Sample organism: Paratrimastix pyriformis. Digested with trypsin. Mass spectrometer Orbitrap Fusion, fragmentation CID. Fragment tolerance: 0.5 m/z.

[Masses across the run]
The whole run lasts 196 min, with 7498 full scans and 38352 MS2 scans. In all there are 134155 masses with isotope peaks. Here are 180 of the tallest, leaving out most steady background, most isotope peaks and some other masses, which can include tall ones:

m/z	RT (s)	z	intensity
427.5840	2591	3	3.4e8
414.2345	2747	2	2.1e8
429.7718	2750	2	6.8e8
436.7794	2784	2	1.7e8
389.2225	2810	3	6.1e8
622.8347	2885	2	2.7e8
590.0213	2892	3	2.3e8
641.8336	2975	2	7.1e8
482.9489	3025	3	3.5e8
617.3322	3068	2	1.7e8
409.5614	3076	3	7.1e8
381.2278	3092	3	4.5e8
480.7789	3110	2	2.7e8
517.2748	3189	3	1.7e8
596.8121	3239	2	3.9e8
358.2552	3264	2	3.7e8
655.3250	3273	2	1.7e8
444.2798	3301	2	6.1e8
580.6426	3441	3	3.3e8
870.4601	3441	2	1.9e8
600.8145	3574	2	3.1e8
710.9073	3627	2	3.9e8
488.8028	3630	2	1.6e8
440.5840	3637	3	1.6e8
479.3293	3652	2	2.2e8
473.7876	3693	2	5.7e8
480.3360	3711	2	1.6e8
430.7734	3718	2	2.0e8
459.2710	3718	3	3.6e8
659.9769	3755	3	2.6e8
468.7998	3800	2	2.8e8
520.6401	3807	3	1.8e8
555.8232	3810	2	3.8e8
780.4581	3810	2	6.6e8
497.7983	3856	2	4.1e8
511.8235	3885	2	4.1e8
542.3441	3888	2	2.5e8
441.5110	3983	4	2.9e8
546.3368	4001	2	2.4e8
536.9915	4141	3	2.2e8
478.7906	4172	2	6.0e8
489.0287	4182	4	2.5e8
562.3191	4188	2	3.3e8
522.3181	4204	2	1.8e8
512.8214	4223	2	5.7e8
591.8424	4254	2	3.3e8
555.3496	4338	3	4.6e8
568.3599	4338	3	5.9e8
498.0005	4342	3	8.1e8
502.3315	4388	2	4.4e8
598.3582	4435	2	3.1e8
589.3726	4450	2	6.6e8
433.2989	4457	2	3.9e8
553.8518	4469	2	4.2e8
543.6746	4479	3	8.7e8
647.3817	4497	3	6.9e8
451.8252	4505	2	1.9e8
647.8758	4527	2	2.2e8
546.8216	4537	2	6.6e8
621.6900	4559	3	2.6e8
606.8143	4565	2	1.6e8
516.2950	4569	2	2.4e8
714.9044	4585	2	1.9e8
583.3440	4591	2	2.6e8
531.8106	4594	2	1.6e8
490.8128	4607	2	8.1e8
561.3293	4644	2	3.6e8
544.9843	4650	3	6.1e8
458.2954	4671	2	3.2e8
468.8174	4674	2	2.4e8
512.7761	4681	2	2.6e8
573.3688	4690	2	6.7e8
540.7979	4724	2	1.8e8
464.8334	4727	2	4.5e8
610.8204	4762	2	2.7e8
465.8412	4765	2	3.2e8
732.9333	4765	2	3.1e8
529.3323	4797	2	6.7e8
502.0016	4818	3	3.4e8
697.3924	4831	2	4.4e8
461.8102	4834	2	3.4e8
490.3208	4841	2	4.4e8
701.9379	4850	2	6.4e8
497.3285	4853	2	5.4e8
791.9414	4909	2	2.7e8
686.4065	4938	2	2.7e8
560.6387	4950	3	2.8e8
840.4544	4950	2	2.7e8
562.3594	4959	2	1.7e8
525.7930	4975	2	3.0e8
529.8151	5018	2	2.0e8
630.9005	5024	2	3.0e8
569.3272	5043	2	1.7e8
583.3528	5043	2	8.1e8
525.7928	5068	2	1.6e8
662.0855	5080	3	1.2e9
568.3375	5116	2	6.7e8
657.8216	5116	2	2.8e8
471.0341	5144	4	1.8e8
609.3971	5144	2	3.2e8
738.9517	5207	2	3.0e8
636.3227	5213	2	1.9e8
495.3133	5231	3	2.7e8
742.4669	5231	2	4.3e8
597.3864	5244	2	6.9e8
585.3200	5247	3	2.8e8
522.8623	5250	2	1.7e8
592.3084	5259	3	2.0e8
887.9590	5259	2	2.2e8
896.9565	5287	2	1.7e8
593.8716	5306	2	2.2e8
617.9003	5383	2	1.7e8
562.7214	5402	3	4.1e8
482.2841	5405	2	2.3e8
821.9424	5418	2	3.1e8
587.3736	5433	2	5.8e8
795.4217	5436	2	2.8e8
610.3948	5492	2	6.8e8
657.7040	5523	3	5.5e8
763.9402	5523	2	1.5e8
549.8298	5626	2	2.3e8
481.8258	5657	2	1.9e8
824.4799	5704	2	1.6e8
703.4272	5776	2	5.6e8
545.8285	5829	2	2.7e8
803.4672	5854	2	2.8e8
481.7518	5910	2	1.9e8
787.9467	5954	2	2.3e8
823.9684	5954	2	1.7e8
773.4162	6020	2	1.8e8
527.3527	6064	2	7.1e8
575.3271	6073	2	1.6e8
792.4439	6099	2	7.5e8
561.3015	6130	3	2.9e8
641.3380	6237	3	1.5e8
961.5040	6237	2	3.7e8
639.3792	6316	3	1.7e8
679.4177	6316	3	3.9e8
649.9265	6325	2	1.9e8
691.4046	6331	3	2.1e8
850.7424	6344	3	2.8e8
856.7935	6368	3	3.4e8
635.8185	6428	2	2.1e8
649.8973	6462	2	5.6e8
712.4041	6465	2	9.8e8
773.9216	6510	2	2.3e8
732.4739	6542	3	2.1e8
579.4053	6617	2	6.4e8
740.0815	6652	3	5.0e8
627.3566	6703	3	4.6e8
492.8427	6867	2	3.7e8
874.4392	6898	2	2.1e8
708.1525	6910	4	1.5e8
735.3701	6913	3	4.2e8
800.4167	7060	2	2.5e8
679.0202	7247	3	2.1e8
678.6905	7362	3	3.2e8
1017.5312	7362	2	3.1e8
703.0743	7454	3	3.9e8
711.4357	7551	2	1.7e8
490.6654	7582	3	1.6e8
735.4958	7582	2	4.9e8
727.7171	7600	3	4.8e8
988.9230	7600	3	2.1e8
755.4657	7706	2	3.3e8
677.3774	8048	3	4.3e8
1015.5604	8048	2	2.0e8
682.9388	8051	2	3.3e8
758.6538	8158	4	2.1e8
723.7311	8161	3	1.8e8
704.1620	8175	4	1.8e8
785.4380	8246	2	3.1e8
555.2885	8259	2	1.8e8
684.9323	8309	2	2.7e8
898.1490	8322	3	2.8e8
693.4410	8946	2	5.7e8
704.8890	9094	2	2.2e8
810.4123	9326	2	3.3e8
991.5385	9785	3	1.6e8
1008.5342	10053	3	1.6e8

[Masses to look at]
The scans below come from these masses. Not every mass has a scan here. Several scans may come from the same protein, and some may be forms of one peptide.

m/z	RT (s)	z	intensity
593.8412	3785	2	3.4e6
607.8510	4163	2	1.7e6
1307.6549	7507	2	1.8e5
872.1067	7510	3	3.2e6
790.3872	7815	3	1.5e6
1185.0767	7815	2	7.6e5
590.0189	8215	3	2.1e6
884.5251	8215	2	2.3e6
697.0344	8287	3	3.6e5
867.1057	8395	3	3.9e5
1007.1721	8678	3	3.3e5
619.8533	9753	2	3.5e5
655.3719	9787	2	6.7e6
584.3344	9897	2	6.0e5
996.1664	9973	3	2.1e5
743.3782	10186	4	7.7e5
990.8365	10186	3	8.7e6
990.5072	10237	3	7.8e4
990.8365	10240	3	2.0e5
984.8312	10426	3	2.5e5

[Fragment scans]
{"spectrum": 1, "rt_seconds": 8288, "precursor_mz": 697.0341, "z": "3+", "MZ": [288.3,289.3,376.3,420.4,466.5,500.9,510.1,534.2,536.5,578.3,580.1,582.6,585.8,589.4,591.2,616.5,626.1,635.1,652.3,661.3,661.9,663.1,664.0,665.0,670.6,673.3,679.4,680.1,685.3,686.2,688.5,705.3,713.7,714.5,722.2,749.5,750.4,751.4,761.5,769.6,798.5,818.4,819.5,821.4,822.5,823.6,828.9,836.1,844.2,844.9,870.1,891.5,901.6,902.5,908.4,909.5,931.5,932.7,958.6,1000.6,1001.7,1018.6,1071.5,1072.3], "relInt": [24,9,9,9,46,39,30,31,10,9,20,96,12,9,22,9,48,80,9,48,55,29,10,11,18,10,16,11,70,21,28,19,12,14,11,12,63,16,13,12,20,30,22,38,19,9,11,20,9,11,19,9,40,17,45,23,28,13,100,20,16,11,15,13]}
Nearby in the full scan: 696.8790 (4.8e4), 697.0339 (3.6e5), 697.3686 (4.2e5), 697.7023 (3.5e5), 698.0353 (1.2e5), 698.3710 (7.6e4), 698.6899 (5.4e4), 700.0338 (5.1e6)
Peaks accounted for:
- 288.3: y2+
- 500.9: b8-H2O++
- 510.1: b8++
- 534.2: y4+
- 536.5: y9++
- 580.1: y10++
- 582.6: b9-H2O++
- 591.2: b3+ or b9++
- 626.1: b10-H2O++
- 635.1: b10++
- 661.3: b11-H2O++
- 665.0: y12++
- 670.6: b11++
- 750.4: y6+
- 751.4: y6+ 13C
- 761.5: b5+
- 769.6: b13-H2O++
- 818.4: b6+
- 821.4: y7+
- 822.5: y7+ 13C
- 836.1: b14++
- 901.6: b15++
- 908.4: y8+
- 909.5: y8+ 13C
- 931.5: b7+
- 932.7: b7+ 13C
- 1018.6: b8+
- 1071.5: y9+
Call: (tmt)-TLFIGGLSYSASEDMIR
Probability: 99%
Other candidates: none found

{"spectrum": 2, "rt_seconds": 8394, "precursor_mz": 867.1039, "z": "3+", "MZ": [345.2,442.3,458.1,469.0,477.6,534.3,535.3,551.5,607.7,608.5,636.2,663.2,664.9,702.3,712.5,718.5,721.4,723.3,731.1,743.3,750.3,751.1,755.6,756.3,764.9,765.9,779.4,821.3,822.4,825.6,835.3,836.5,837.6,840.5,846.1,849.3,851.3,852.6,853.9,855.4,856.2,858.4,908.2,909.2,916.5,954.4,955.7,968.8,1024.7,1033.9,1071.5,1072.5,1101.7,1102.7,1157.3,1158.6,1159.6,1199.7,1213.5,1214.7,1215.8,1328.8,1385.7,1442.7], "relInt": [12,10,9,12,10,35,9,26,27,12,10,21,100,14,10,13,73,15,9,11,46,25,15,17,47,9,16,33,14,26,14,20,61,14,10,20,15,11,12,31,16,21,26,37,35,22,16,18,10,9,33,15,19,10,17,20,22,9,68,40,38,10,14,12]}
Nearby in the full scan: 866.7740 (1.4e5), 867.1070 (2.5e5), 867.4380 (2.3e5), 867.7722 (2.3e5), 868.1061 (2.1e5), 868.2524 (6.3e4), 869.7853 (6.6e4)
Relative to scan 1, this peptide measures about 510.21 Da heavier. The peaks in common include that scan's y4+, y6+, y7+, y8+ and y9+. Moved by the same mass, divided by the ion's charge: that scan's b8++ to 764.9 (b13++ here).
Peaks accounted for:
- 345.2: b1+
- 442.3: b2+
- 534.3: y4+
- 535.3: y4+ 13C
- 636.2: y11++
- 663.2: y5+
- 664.9: y12++ or b11++
- 721.4: b12++
- 723.3: b5-NH3+
- 750.3: y6+
- 751.1: y6+ 13C
- 764.9: b13++
- 821.3: y7+
- 822.4: y7+ 13C
- 837.6: b14-H2O++
- 908.2: y8+
- 916.5: b16-H2O++
- 954.4: b7+
- 968.8: b17++
- 1024.7: b18-H2O++
- 1033.9: b18++
- 1071.5: y9+
- 1072.5: y9+ 13C
- 1101.7: b8+
- 1102.7: b8+ 13C
- 1158.6: y10+
- 1213.5: b21++
- 1328.8: b11+ or y12+
- 1385.7: y13+
Call: (tmt)-N(deam)PPSNTLFIGGLSYSASEDMIR
Probability: 95%
Other candidates: none found

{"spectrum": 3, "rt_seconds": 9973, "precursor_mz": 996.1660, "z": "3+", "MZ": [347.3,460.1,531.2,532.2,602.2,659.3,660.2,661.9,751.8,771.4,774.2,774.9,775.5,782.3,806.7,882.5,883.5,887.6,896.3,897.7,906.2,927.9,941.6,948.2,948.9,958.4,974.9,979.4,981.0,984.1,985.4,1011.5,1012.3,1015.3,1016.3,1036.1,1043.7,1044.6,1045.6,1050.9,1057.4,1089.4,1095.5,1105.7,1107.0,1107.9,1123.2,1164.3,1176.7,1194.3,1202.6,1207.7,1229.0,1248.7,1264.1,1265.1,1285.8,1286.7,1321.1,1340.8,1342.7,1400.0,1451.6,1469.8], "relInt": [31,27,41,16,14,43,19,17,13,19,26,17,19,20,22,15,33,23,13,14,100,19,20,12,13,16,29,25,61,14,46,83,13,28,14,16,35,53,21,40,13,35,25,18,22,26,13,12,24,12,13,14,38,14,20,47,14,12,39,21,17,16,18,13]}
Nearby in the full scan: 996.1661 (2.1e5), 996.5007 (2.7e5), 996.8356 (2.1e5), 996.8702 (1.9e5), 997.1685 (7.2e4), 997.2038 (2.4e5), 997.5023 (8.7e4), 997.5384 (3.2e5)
Peaks accounted for:
- 347.3: y3+
- 460.1: y4+
- 531.2: y5+
- 532.2: y5+ 13C
- 602.2: y6+
- 659.3: y7+
- 660.2: y7+ 13C
- 774.2: y8+
- 806.7: b13++
- 887.6: y9+
- 906.2: b15++
- 941.6: b16++ or y10-NH3+
- 958.4: y10+
- 1015.3: b17++
- 1043.7: b7+
- 1050.9: b18++
- 1105.7: y11+
- 1107.0: b19++
- 1176.7: y12+
- 1229.0: b22++
- 1248.7: y24++
- 1264.1: b23++
- 1321.1: b24++
- 1340.8: b10+
- 1469.8: b11+
Call: (tmt)-GFGYIEFPTVEAAQAAM(ox)ALN(deam)GAAIDGR
Probability: 98%
Other candidates: none found

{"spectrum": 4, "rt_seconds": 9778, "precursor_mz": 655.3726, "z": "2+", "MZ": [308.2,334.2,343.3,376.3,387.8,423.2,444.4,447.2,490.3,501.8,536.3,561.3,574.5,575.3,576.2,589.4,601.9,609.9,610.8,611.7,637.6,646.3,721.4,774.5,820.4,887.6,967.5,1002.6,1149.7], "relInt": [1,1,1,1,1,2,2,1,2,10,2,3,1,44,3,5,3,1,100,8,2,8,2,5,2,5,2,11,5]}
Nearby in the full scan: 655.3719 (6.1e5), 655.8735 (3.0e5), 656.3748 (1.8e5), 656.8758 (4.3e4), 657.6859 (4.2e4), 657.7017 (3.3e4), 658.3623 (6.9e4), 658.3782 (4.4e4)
Peaks accounted for:
- 308.2: y3+
- 423.2: y4+
- 490.3: b2+
- 501.8: b7++
- 536.3: y5+
- 561.3: a3+
- 589.4: b3+
- 721.4: y7+
- 774.5: b5+
- 887.6: b6+
- 1002.6: b7+
- 1149.7: b8+
Call: (tmt)-LFVGQLDFAA
Probability: 99%
Other candidates: none found

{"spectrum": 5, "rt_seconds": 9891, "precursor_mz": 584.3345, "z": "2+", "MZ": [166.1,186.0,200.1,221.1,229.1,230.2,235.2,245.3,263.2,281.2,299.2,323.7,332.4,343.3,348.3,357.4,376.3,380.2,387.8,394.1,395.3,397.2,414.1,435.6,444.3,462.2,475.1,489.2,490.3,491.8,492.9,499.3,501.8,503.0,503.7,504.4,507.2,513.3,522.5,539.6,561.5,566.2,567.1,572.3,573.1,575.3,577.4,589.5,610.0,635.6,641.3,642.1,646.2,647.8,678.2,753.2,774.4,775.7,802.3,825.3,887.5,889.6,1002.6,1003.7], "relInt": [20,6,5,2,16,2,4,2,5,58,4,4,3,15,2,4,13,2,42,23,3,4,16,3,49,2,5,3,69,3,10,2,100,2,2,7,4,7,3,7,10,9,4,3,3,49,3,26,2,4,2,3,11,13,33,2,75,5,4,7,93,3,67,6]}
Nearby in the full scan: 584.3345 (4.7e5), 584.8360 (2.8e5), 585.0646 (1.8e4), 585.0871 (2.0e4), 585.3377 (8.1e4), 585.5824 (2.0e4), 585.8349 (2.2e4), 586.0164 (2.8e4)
Compared with scan 4, the neutral mass is about 142.08 Da lighter. Shared peaks include scan 4's b2+, b3+, b5+, b6+ and b7+. Shifted by that mass: scan 4's y3+ to 166.1 (y1+ here), y4+ to 281.2 (y2+ here), y5+ to 394.1 (y3+ here).
Peaks accounted for:
- 166.1: y1+
- 263.2: y2-H2O+
- 281.2: y2+
- 343.3: b1+
- 376.3: y3-H2O+
- 394.1: y3+
- 395.3: y3+ 13C
- 462.2: a2+
- 490.3: b2+
- 561.5: a3+
- 575.3: precursor-H2O++
- 589.5: b3+
- 646.2: b4+
- 678.2: y6+
- 774.4: b5+
- 825.3: y7+
- 887.5: b6+
- 1002.6: b7+
- 1003.7: b7+ 13C
Call: (tmt)-LFVGQLDF
Probability: 99%
Other candidates: none found

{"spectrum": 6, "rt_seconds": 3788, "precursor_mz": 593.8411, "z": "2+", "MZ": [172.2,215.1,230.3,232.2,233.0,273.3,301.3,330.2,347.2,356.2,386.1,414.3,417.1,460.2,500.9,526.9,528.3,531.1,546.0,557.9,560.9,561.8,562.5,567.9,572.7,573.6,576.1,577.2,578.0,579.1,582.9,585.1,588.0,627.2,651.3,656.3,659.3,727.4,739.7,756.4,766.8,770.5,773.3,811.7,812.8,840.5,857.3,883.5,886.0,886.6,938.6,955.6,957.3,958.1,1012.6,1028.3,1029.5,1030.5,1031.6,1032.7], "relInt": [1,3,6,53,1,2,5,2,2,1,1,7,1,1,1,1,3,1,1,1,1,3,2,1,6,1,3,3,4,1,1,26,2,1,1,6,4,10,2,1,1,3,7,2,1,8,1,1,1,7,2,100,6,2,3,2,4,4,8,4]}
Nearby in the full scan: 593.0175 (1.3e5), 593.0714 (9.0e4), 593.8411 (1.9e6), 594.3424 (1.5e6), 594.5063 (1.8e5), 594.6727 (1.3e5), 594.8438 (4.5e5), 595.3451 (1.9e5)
Peaks accounted for:
- 215.1: y2-NH3+
- 232.2: y2+
- 273.3: a1+
- 301.3: b1+
- 414.3: b2+
- 528.3: b3+
- 656.3: b5+
- 659.3: y7+
- 727.4: b6+
- 773.3: y8+
- 840.5: b7+
- 886.6: y9+
- 955.6: b8+
- 1012.6: b9+
Call: (tmt)-ALNGAAIDGR
Probability: 99%
Other candidates: none found

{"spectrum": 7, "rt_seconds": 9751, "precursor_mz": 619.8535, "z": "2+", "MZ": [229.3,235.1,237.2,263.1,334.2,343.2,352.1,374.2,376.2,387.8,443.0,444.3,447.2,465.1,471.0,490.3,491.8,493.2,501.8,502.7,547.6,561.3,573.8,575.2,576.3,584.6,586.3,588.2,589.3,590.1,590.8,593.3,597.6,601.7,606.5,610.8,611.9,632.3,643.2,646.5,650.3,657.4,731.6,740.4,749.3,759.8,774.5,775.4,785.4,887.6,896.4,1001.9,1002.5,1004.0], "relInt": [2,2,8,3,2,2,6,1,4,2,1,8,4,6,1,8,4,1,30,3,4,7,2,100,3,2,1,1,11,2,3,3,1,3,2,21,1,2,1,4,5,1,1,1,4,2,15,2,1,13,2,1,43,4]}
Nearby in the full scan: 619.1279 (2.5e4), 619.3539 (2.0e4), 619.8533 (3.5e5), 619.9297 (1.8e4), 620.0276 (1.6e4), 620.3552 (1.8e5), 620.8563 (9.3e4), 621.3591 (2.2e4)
Compared with scan 5, the neutral mass is about 71.04 Da heavier. The peaks in common include that scan's b1+, b2+, b3+, b4+, b5+, b6+ and b7+. Moved by the same mass: that scan's y1+ to 237.2 (y2+ here), y2+ to 352.1 (y3+ here), y3+ to 465.1 (y4+ here), y6+ to 749.3 (y7+ here), y7+ to 896.4 (y8+ here).
Peaks accounted for:
- 237.2: y2+
- 343.2: b1+
- 352.1: y3+
- 447.2: y4-H2O+
- 465.1: y4+
- 490.3: b2+
- 561.3: a3+
- 589.3: b3+
- 590.1: b3+ 13C
- 593.3: y5+
- 610.8: precursor-H2O++
- 632.3: y6-H2O+
- 646.5: b4+
- 650.3: y6+
- 749.3: y7+
- 774.5: b5+
- 775.4: b5+ 13C
- 887.6: b6+
- 896.4: y8+
- 1002.5: b7+
Call: (tmt)-LFVGQLDFA
Probability: 99%
Other candidates: none found

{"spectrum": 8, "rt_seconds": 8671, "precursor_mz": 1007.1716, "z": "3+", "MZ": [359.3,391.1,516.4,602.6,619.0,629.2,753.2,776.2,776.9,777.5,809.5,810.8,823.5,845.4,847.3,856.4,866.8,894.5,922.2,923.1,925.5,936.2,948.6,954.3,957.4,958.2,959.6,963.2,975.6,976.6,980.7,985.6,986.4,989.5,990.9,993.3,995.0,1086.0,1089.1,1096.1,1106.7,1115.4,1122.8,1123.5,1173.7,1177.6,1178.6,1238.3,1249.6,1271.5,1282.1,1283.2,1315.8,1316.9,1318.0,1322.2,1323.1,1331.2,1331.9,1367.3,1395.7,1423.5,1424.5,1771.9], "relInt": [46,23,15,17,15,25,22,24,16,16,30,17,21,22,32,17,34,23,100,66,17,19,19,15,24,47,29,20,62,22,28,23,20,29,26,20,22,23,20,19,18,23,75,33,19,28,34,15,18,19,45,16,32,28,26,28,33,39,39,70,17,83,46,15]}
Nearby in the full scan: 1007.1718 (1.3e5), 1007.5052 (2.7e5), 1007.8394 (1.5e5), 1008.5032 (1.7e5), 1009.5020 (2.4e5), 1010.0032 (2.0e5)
Peaks accounted for:
- 359.3: y3+
- 629.2: y6+
- 847.3: y8+
- 922.2: b15++
- 948.6: b16-H2O++
- 957.4: b16++ or y9-H2O+
- 959.6: a7+
- 975.6: y9+
- 976.6: y9+ 13C
- 1106.7: y10+
- 1122.8: b19++
- 1177.6: y11+
- 1282.1: b22++
- 1315.8: b10+
- 1316.9: b10+ 13C
- 1322.2: b23-H2O++
- 1331.2: b23++
- 1423.5: b25++
- 1771.9: b14+
Call: (tmt)-GFGYVSFQTVEQAQAAMQAM(ox)NGVAIR
Probability: 90%
Other candidates: none found

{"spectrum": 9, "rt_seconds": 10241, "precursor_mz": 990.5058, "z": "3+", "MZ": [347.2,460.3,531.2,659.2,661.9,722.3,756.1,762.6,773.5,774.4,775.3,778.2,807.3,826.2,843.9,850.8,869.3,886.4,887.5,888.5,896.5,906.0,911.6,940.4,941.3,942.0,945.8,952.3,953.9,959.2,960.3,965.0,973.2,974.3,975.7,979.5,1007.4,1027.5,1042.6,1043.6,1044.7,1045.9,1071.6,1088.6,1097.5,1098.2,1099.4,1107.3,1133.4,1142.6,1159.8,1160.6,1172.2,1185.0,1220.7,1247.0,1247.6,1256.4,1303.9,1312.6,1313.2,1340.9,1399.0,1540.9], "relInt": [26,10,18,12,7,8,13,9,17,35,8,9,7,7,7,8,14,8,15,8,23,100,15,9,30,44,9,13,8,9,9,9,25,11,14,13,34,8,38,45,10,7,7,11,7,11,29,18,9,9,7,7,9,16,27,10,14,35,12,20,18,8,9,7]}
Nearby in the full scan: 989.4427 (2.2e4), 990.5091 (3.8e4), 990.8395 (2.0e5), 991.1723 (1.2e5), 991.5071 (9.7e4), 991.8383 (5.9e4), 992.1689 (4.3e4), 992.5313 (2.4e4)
Against scan 3, the neutral mass is about 16.98 Da lighter. Shared peaks include that scan's b7+, b15++, y3+, y4+ and y5+. Shifted by that mass, divided by the ion's charge: that scan's b18++ to 1042.6, y11+ to 1088.6, y12+ to 1159.8.
Peaks accounted for:
- 347.2: y3+
- 460.3: y4+
- 531.2: y5+
- 773.5: y8+
- 886.4: y9+
- 896.5: b6+
- 906.0: b15++
- 942.0: b16++
- 1007.4: b17++
- 1042.6: b18++
- 1043.6: b7+
- 1044.7: b7+ 13C
- 1071.6: y11-NH3+
- 1088.6: y11+
- 1099.4: b19++
- 1142.6: y12-NH3+
- 1159.8: y12+
- 1185.0: b21++
- 1540.9: b12+
Call: (tmt)-GFGYIEFPTVEAAQAAMALNGAAIDGR
Probability: 90%
Other candidates: none found

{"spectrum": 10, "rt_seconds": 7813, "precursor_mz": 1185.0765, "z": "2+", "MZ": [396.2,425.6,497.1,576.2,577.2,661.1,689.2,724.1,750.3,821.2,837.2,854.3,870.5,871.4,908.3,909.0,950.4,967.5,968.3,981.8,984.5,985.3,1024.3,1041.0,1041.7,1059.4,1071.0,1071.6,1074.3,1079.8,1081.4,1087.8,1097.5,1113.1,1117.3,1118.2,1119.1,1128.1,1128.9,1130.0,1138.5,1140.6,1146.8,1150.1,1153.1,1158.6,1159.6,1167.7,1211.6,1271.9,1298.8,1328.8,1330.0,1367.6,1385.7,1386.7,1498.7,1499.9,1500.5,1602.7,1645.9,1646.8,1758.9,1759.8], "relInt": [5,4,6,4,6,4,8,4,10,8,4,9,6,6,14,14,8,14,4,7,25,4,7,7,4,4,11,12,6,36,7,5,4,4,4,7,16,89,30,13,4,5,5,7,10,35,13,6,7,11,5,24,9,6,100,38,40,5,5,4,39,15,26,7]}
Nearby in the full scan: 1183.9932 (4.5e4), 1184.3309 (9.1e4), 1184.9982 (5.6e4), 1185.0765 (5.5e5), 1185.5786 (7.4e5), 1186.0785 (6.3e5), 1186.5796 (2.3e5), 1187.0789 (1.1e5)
Relative to scan 2, this peptide measures about 230.15 Da lighter. Recurring here: scan 2's y6+, y7+, y8+, y9+, y10+ and y13+. Shifted by that mass: that scan's b8+ to 871.4.
Peaks accounted for:
- 396.2: b4+
- 750.3: y6+
- 821.2: y7+
- 854.3: b8-NH3+
- 871.4: b8+
- 908.3: y8+
- 967.5: b9-NH3+
- 968.3: b9-NH3+ 13C
- 984.5: b9+
- 985.3: b9+ 13C
- 1041.7: b10+
- 1071.6: y9+
- 1079.8: y20++
- 1119.1: y21-H2O++
- 1128.1: y21++
- 1140.6: y10-H2O+
- 1158.6: y10+
- 1159.6: y10+ 13C
- 1211.6: b12+
- 1271.9: y11+
- 1298.8: b13+
- 1328.8: y12+
- 1330.0: y12+ 13C
- 1367.6: y13-H2O+
- 1385.7: y13+
- 1386.7: y13+ 13C
- 1498.7: y14+
- 1499.9: y14+ 13C
- 1602.7: b16-NH3+
- 1645.9: y15+
- 1646.8: y15+ 13C
- 1758.9: y16+
- 1759.8: y16+ 13C
Call: NPPSNTLFIGGLSYSASEDMIR
Probability: 99%
Other candidates: none found

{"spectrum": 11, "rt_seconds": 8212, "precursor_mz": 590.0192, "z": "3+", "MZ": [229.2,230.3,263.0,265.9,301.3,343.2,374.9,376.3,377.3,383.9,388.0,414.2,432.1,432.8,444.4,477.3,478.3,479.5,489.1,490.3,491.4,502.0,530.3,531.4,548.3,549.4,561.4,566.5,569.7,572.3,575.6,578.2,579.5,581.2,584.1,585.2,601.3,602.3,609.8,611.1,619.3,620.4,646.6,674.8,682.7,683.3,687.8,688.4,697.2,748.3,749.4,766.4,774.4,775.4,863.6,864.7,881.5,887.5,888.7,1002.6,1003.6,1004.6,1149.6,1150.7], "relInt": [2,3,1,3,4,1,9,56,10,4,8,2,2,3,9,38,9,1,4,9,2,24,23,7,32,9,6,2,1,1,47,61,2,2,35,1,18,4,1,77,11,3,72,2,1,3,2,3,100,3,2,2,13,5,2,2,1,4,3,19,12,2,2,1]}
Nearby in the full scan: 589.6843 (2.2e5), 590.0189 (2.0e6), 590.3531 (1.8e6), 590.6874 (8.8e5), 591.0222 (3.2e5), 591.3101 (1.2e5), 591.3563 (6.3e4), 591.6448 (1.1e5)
Against scan 4, this peptide measures about 458.31 Da heavier. Recurring here: that scan's b2+, b5+, b6+, b7+, b7++ and b8+. Moved by the same mass: that scan's y4+ to 881.5 (y6+ here).
Peaks accounted for:
- 343.2: b1+
- 376.3: y1+
- 377.3: y1+ 13C
- 383.9: y5++
- 444.4: b6++
- 477.3: y2+
- 478.3: y2+ 13C
- 490.3: b2+
- 491.4: b2+ 13C
- 502.0: b7++
- 530.3: y3-H2O+
- 548.3: y3+
- 549.4: y3+ 13C
- 561.4: a3+
- 566.5: b8-H2O++
- 575.6: b8++
- 584.1: precursor-H2O+++
- 601.3: y4-H2O+
- 611.1: b9++
- 619.3: y4+
- 620.4: y4+ 13C
- 646.6: b10++
- 697.2: b11++
- 774.4: b5+
- 775.4: b5+ 13C
- 881.5: y6+
- 887.5: b6+
- 1002.6: b7+
- 1003.6: b7+ 13C
- 1149.6: b8+
- 1150.7: b8+ 13C
Call: (tmt)-LFVGQLDFAATK(tmt)
Probability: 99%
Other candidates: none found

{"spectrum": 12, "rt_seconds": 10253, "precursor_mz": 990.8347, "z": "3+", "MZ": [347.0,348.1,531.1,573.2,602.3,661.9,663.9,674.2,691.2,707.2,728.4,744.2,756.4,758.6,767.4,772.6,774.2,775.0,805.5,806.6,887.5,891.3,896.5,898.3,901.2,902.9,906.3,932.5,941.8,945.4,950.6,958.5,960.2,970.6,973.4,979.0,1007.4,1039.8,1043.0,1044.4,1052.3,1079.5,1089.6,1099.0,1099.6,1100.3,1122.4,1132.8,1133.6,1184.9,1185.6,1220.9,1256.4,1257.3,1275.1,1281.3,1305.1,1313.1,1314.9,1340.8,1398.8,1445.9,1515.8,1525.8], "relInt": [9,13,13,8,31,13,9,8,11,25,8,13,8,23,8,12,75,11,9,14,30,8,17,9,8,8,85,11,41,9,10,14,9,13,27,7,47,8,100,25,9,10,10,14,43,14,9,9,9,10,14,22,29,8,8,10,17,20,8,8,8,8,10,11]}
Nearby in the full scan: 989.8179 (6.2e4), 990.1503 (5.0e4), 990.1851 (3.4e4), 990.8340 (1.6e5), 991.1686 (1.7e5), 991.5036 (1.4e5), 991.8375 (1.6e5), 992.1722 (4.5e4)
Against scan 9, this peptide measures about 0.99 Da heavier. Shared peaks include that scan's b6+, b15++, b16++, b17++, b19++, b21++, y3+ and y5+.
Peaks accounted for:
- 347.0: y3+
- 531.1: y5+
- 602.3: y6+
- 756.4: y8-H2O+
- 767.4: b5+
- 774.2: y8+
- 806.6: b13++
- 887.5: y9+
- 896.5: b6+
- 906.3: b15++
- 932.5: b16-H2O++
- 941.8: b16++
- 958.5: y10+
- 1007.4: b17++
- 1089.6: y11+
- 1099.0: b19++
- 1184.9: b21++
- 1220.9: b22++
- 1256.4: b23++
- 1313.1: b24++
- 1340.8: b10+
- 1398.8: b26++
Call: (tmt)-GFGYIEFPTVEAAQAAMALN(deam)GAAIDGR
Probability: 85%
Other candidates: something else, 15%

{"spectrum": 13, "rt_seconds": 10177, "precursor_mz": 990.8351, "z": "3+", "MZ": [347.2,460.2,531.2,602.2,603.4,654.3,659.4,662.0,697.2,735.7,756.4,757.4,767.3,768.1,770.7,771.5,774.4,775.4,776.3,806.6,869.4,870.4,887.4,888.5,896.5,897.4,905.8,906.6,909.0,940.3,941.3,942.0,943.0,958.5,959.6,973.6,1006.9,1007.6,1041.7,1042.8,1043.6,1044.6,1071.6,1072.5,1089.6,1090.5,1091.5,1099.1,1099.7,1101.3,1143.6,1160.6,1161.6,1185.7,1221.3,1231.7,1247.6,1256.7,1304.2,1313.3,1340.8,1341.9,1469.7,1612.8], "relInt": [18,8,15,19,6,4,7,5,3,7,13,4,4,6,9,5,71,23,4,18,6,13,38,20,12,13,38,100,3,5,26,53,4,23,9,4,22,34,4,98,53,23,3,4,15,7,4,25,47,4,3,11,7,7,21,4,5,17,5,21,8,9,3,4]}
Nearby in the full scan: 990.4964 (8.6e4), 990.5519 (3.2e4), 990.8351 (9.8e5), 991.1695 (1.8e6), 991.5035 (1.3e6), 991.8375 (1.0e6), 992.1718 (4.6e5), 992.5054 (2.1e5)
Same precursor as scan 12. Recurring here: that scan's b19++, y3+, y5+, y6+, y8+, y9+, y10+ and y11+.
Peaks accounted for:
- 347.2: y3+
- 460.2: y4+
- 531.2: y5+
- 602.2: y6+
- 654.3: b4+
- 659.4: y7+
- 756.4: y8-H2O+
- 767.3: b5+
- 774.4: y8+
- 775.4: y8+ 13C
- 806.6: b13++
- 869.4: y9-H2O+
- 870.4: b14++ or y9-NH3+
- 887.4: y9+
- 888.5: y9+ 13C
- 896.5: b6+
- 897.4: b15-H2O++ or b15-NH3++
- 905.8: b15++
- 941.3: b16++ or y10-NH3+
- 958.5: y10+
- 959.6: y10+ 13C
- 1006.9: b17++
- 1042.8: b18++
- 1071.6: y11-H2O+
- 1072.5: y11-NH3+
- 1089.6: y11+
- 1090.5: y11+ 13C
- 1099.1: b19++
- 1143.6: y12-NH3+
- 1160.6: y12+
- 1161.6: y12+ 13C
- 1231.7: y13+
- 1340.8: b10+
- 1469.7: b11+
- 1612.8: y17-H2O+
Call: (tmt)-GFGYIEFPTVEAAQAAMALN(deam)GAAIDGR
Probability: 98%
Other candidates: none found

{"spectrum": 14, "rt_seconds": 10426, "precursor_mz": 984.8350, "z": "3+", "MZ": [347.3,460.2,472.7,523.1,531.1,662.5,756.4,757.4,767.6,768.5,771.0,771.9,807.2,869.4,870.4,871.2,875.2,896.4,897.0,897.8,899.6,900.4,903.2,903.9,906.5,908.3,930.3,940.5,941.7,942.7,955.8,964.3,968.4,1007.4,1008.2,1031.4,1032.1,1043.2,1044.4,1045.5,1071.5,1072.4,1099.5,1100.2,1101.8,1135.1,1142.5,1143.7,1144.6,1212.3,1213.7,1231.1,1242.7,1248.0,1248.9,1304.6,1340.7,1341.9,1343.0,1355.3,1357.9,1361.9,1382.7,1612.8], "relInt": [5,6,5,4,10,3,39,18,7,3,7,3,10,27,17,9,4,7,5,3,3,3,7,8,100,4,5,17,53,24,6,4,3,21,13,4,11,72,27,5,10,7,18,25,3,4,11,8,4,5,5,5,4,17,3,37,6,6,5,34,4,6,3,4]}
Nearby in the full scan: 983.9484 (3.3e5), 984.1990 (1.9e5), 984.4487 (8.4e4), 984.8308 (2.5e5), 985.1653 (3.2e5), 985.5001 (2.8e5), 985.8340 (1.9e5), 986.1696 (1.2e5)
Against scan 9, the neutral mass is about 17.01 Da lighter. Shared peaks include that scan's b6+, b16++, b17++, b19++, y3+, y4+ and y5+. Moved by the same mass: scan 9's y8+ to 756.4, y9+ to 869.4, y11+ to 1071.5, y12+ to 1142.5.
Peaks accounted for:
- 347.3: y3+
- 460.2: y4+
- 531.1: y5+
- 756.4: y8+
- 757.4: y8+ 13C
- 807.2: y17++
- 869.4: y9+
- 870.4: y9+ 13C
- 896.4: b6+
- 897.0: b15-H2O++
- 940.5: y10+
- 941.7: b16++
- 1007.4: b17++
- 1071.5: y11+
- 1072.4: y11+ 13C
- 1099.5: b19++
- 1142.5: y12+
- 1340.7: b10+
- 1612.8: y17+
Call: (tmt)-GFGYIEFPTVEAAQAAMALN(-nh3)GAAIDGR
Probability: 70%
Other candidates: something else, 30%

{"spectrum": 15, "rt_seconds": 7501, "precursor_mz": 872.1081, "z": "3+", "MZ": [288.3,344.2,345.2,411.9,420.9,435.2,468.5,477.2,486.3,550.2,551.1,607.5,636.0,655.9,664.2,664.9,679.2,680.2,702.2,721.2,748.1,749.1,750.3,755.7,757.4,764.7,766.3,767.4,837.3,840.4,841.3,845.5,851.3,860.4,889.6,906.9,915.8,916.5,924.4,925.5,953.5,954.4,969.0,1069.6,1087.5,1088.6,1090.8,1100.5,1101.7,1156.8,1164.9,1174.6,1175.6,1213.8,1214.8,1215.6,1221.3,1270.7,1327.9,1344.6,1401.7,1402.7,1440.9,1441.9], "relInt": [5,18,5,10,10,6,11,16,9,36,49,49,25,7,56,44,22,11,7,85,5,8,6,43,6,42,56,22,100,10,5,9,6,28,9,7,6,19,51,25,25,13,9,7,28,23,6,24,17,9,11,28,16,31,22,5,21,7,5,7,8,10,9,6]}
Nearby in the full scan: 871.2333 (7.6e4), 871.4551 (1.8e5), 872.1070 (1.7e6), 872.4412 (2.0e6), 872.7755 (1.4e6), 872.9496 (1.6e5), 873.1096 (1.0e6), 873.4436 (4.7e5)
Compared with scan 2, the neutral mass is about 15.01 Da heavier. Shared peaks include that scan's b12++, b13++ and b17++.
Peaks accounted for:
- 288.3: y2+
- 344.2: b1+
- 420.9: b6++
- 435.2: y3+
- 550.2: y4+
- 607.5: b9++ or b4-H2O+
- 664.2: b11++
- 679.2: y5+
- 680.2: y5+ 13C
- 721.2: b12++
- 755.7: b13-H2O++
- 764.7: b13++
- 766.3: y6+
- 767.4: y6+ 13C
- 837.3: y7+
- 840.4: b6+
- 841.3: b6+ 13C
- 889.6: b15++
- 924.4: y8+
- 925.5: y8+ 13C
- 953.5: b7+
- 954.4: b7+ 13C
- 969.0: b17++
- 1069.6: y9-H2O+
- 1087.5: y9+ or y20++
- 1090.8: b19++
- 1100.5: b8+
- 1101.7: b8+ 13C
- 1174.6: y10+
- 1175.6: y10+ 13C
- 1213.8: b9+
- 1214.8: b9+ 13C
- 1270.7: b10+
- 1327.9: b11+
- 1344.6: y12+
- 1401.7: y13+
- 1440.9: b12+
- 1441.9: b12+ 13C
Call: (tmt)-NPPSNTLFIGGLSYSASEDM(ox)IR
Probability: 99%
Other candidates: none found

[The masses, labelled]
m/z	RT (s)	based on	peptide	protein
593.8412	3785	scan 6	(tmt)-ALNGAAIDGR	Nucleolin S homeolog (A0ABQ8UBH7)
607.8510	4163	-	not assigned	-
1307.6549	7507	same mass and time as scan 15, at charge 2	(tmt)-NPPSNTLFIGGLSYSASEDM(ox)IR	Nucleolin S homeolog (A0ABQ8UBH7)
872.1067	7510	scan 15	(tmt)-NPPSNTLFIGGLSYSASEDM(ox)IR	Nucleolin S homeolog (A0ABQ8UBH7)
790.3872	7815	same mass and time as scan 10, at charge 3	NPPSNTLFIGGLSYSASEDMIR	Nucleolin S homeolog (A0ABQ8UBH7)
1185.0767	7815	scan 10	NPPSNTLFIGGLSYSASEDMIR	Nucleolin S homeolog (A0ABQ8UBH7)
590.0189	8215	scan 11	(tmt)-LFVGQLDFAATK(tmt)	Nucleolin S homeolog (A0ABQ8UBH7)
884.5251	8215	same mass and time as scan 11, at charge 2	(tmt)-LFVGQLDFAATK(tmt)	Nucleolin S homeolog (A0ABQ8UBH7)
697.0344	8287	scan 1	(tmt)-TLFIGGLSYSASEDMIR	Nucleolin S homeolog (A0ABQ8UBH7)
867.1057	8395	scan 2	(tmt)-N(deam)PPSNTLFIGGLSYSASEDMIR	Nucleolin S homeolog (A0ABQ8UBH7)
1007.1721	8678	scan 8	(tmt)-GFGYVSFQTVEQAQAAMQAM(ox)NGVAIR	Nucleolin S homeolog (A0ABQ8UBH7)
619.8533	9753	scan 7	(tmt)-LFVGQLDFA	Nucleolin S homeolog (A0ABQ8UBH7)
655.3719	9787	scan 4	(tmt)-LFVGQLDFAA	Nucleolin S homeolog (A0ABQ8UBH7)
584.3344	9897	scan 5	(tmt)-LFVGQLDF	Nucleolin S homeolog (A0ABQ8UBH7)
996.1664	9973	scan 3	(tmt)-GFGYIEFPTVEAAQAAM(ox)ALN(deam)GAAIDGR	Nucleolin S homeolog (A0ABQ8UBH7)
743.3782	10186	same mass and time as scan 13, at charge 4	(tmt)-GFGYIEFPTVEAAQAAMALN(deam)GAAIDGR	Nucleolin S homeolog (A0ABQ8UBH7)
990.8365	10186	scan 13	(tmt)-GFGYIEFPTVEAAQAAMALN(deam)GAAIDGR	Nucleolin S homeolog (A0ABQ8UBH7)
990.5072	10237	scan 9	(tmt)-GFGYIEFPTVEAAQAAMALNGAAIDGR	Nucleolin S homeolog (A0ABQ8UBH7)
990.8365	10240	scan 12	(tmt)-GFGYIEFPTVEAAQAAMALN(deam)GAAIDGR	Nucleolin S homeolog (A0ABQ8UBH7)
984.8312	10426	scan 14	(tmt)-GFGYIEFPTVEAAQAAMALN(-nh3)GAAIDGR (uncertain)	Nucleolin S homeolog (A0ABQ8UBH7), if the peptide is right

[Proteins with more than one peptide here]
- Scans 1, 2, 3, 4, 5, 6, 7, 8, 9, 10, 11, 12, 13 and 15: 9 peptides of Nucleolin S homeolog (PAPYR_8034, A0ABQ8UBH7). These scans cover residues 354-375, 399-425, 458-469 and 498-523 of its 562 residues. Scan 14 may belong here too.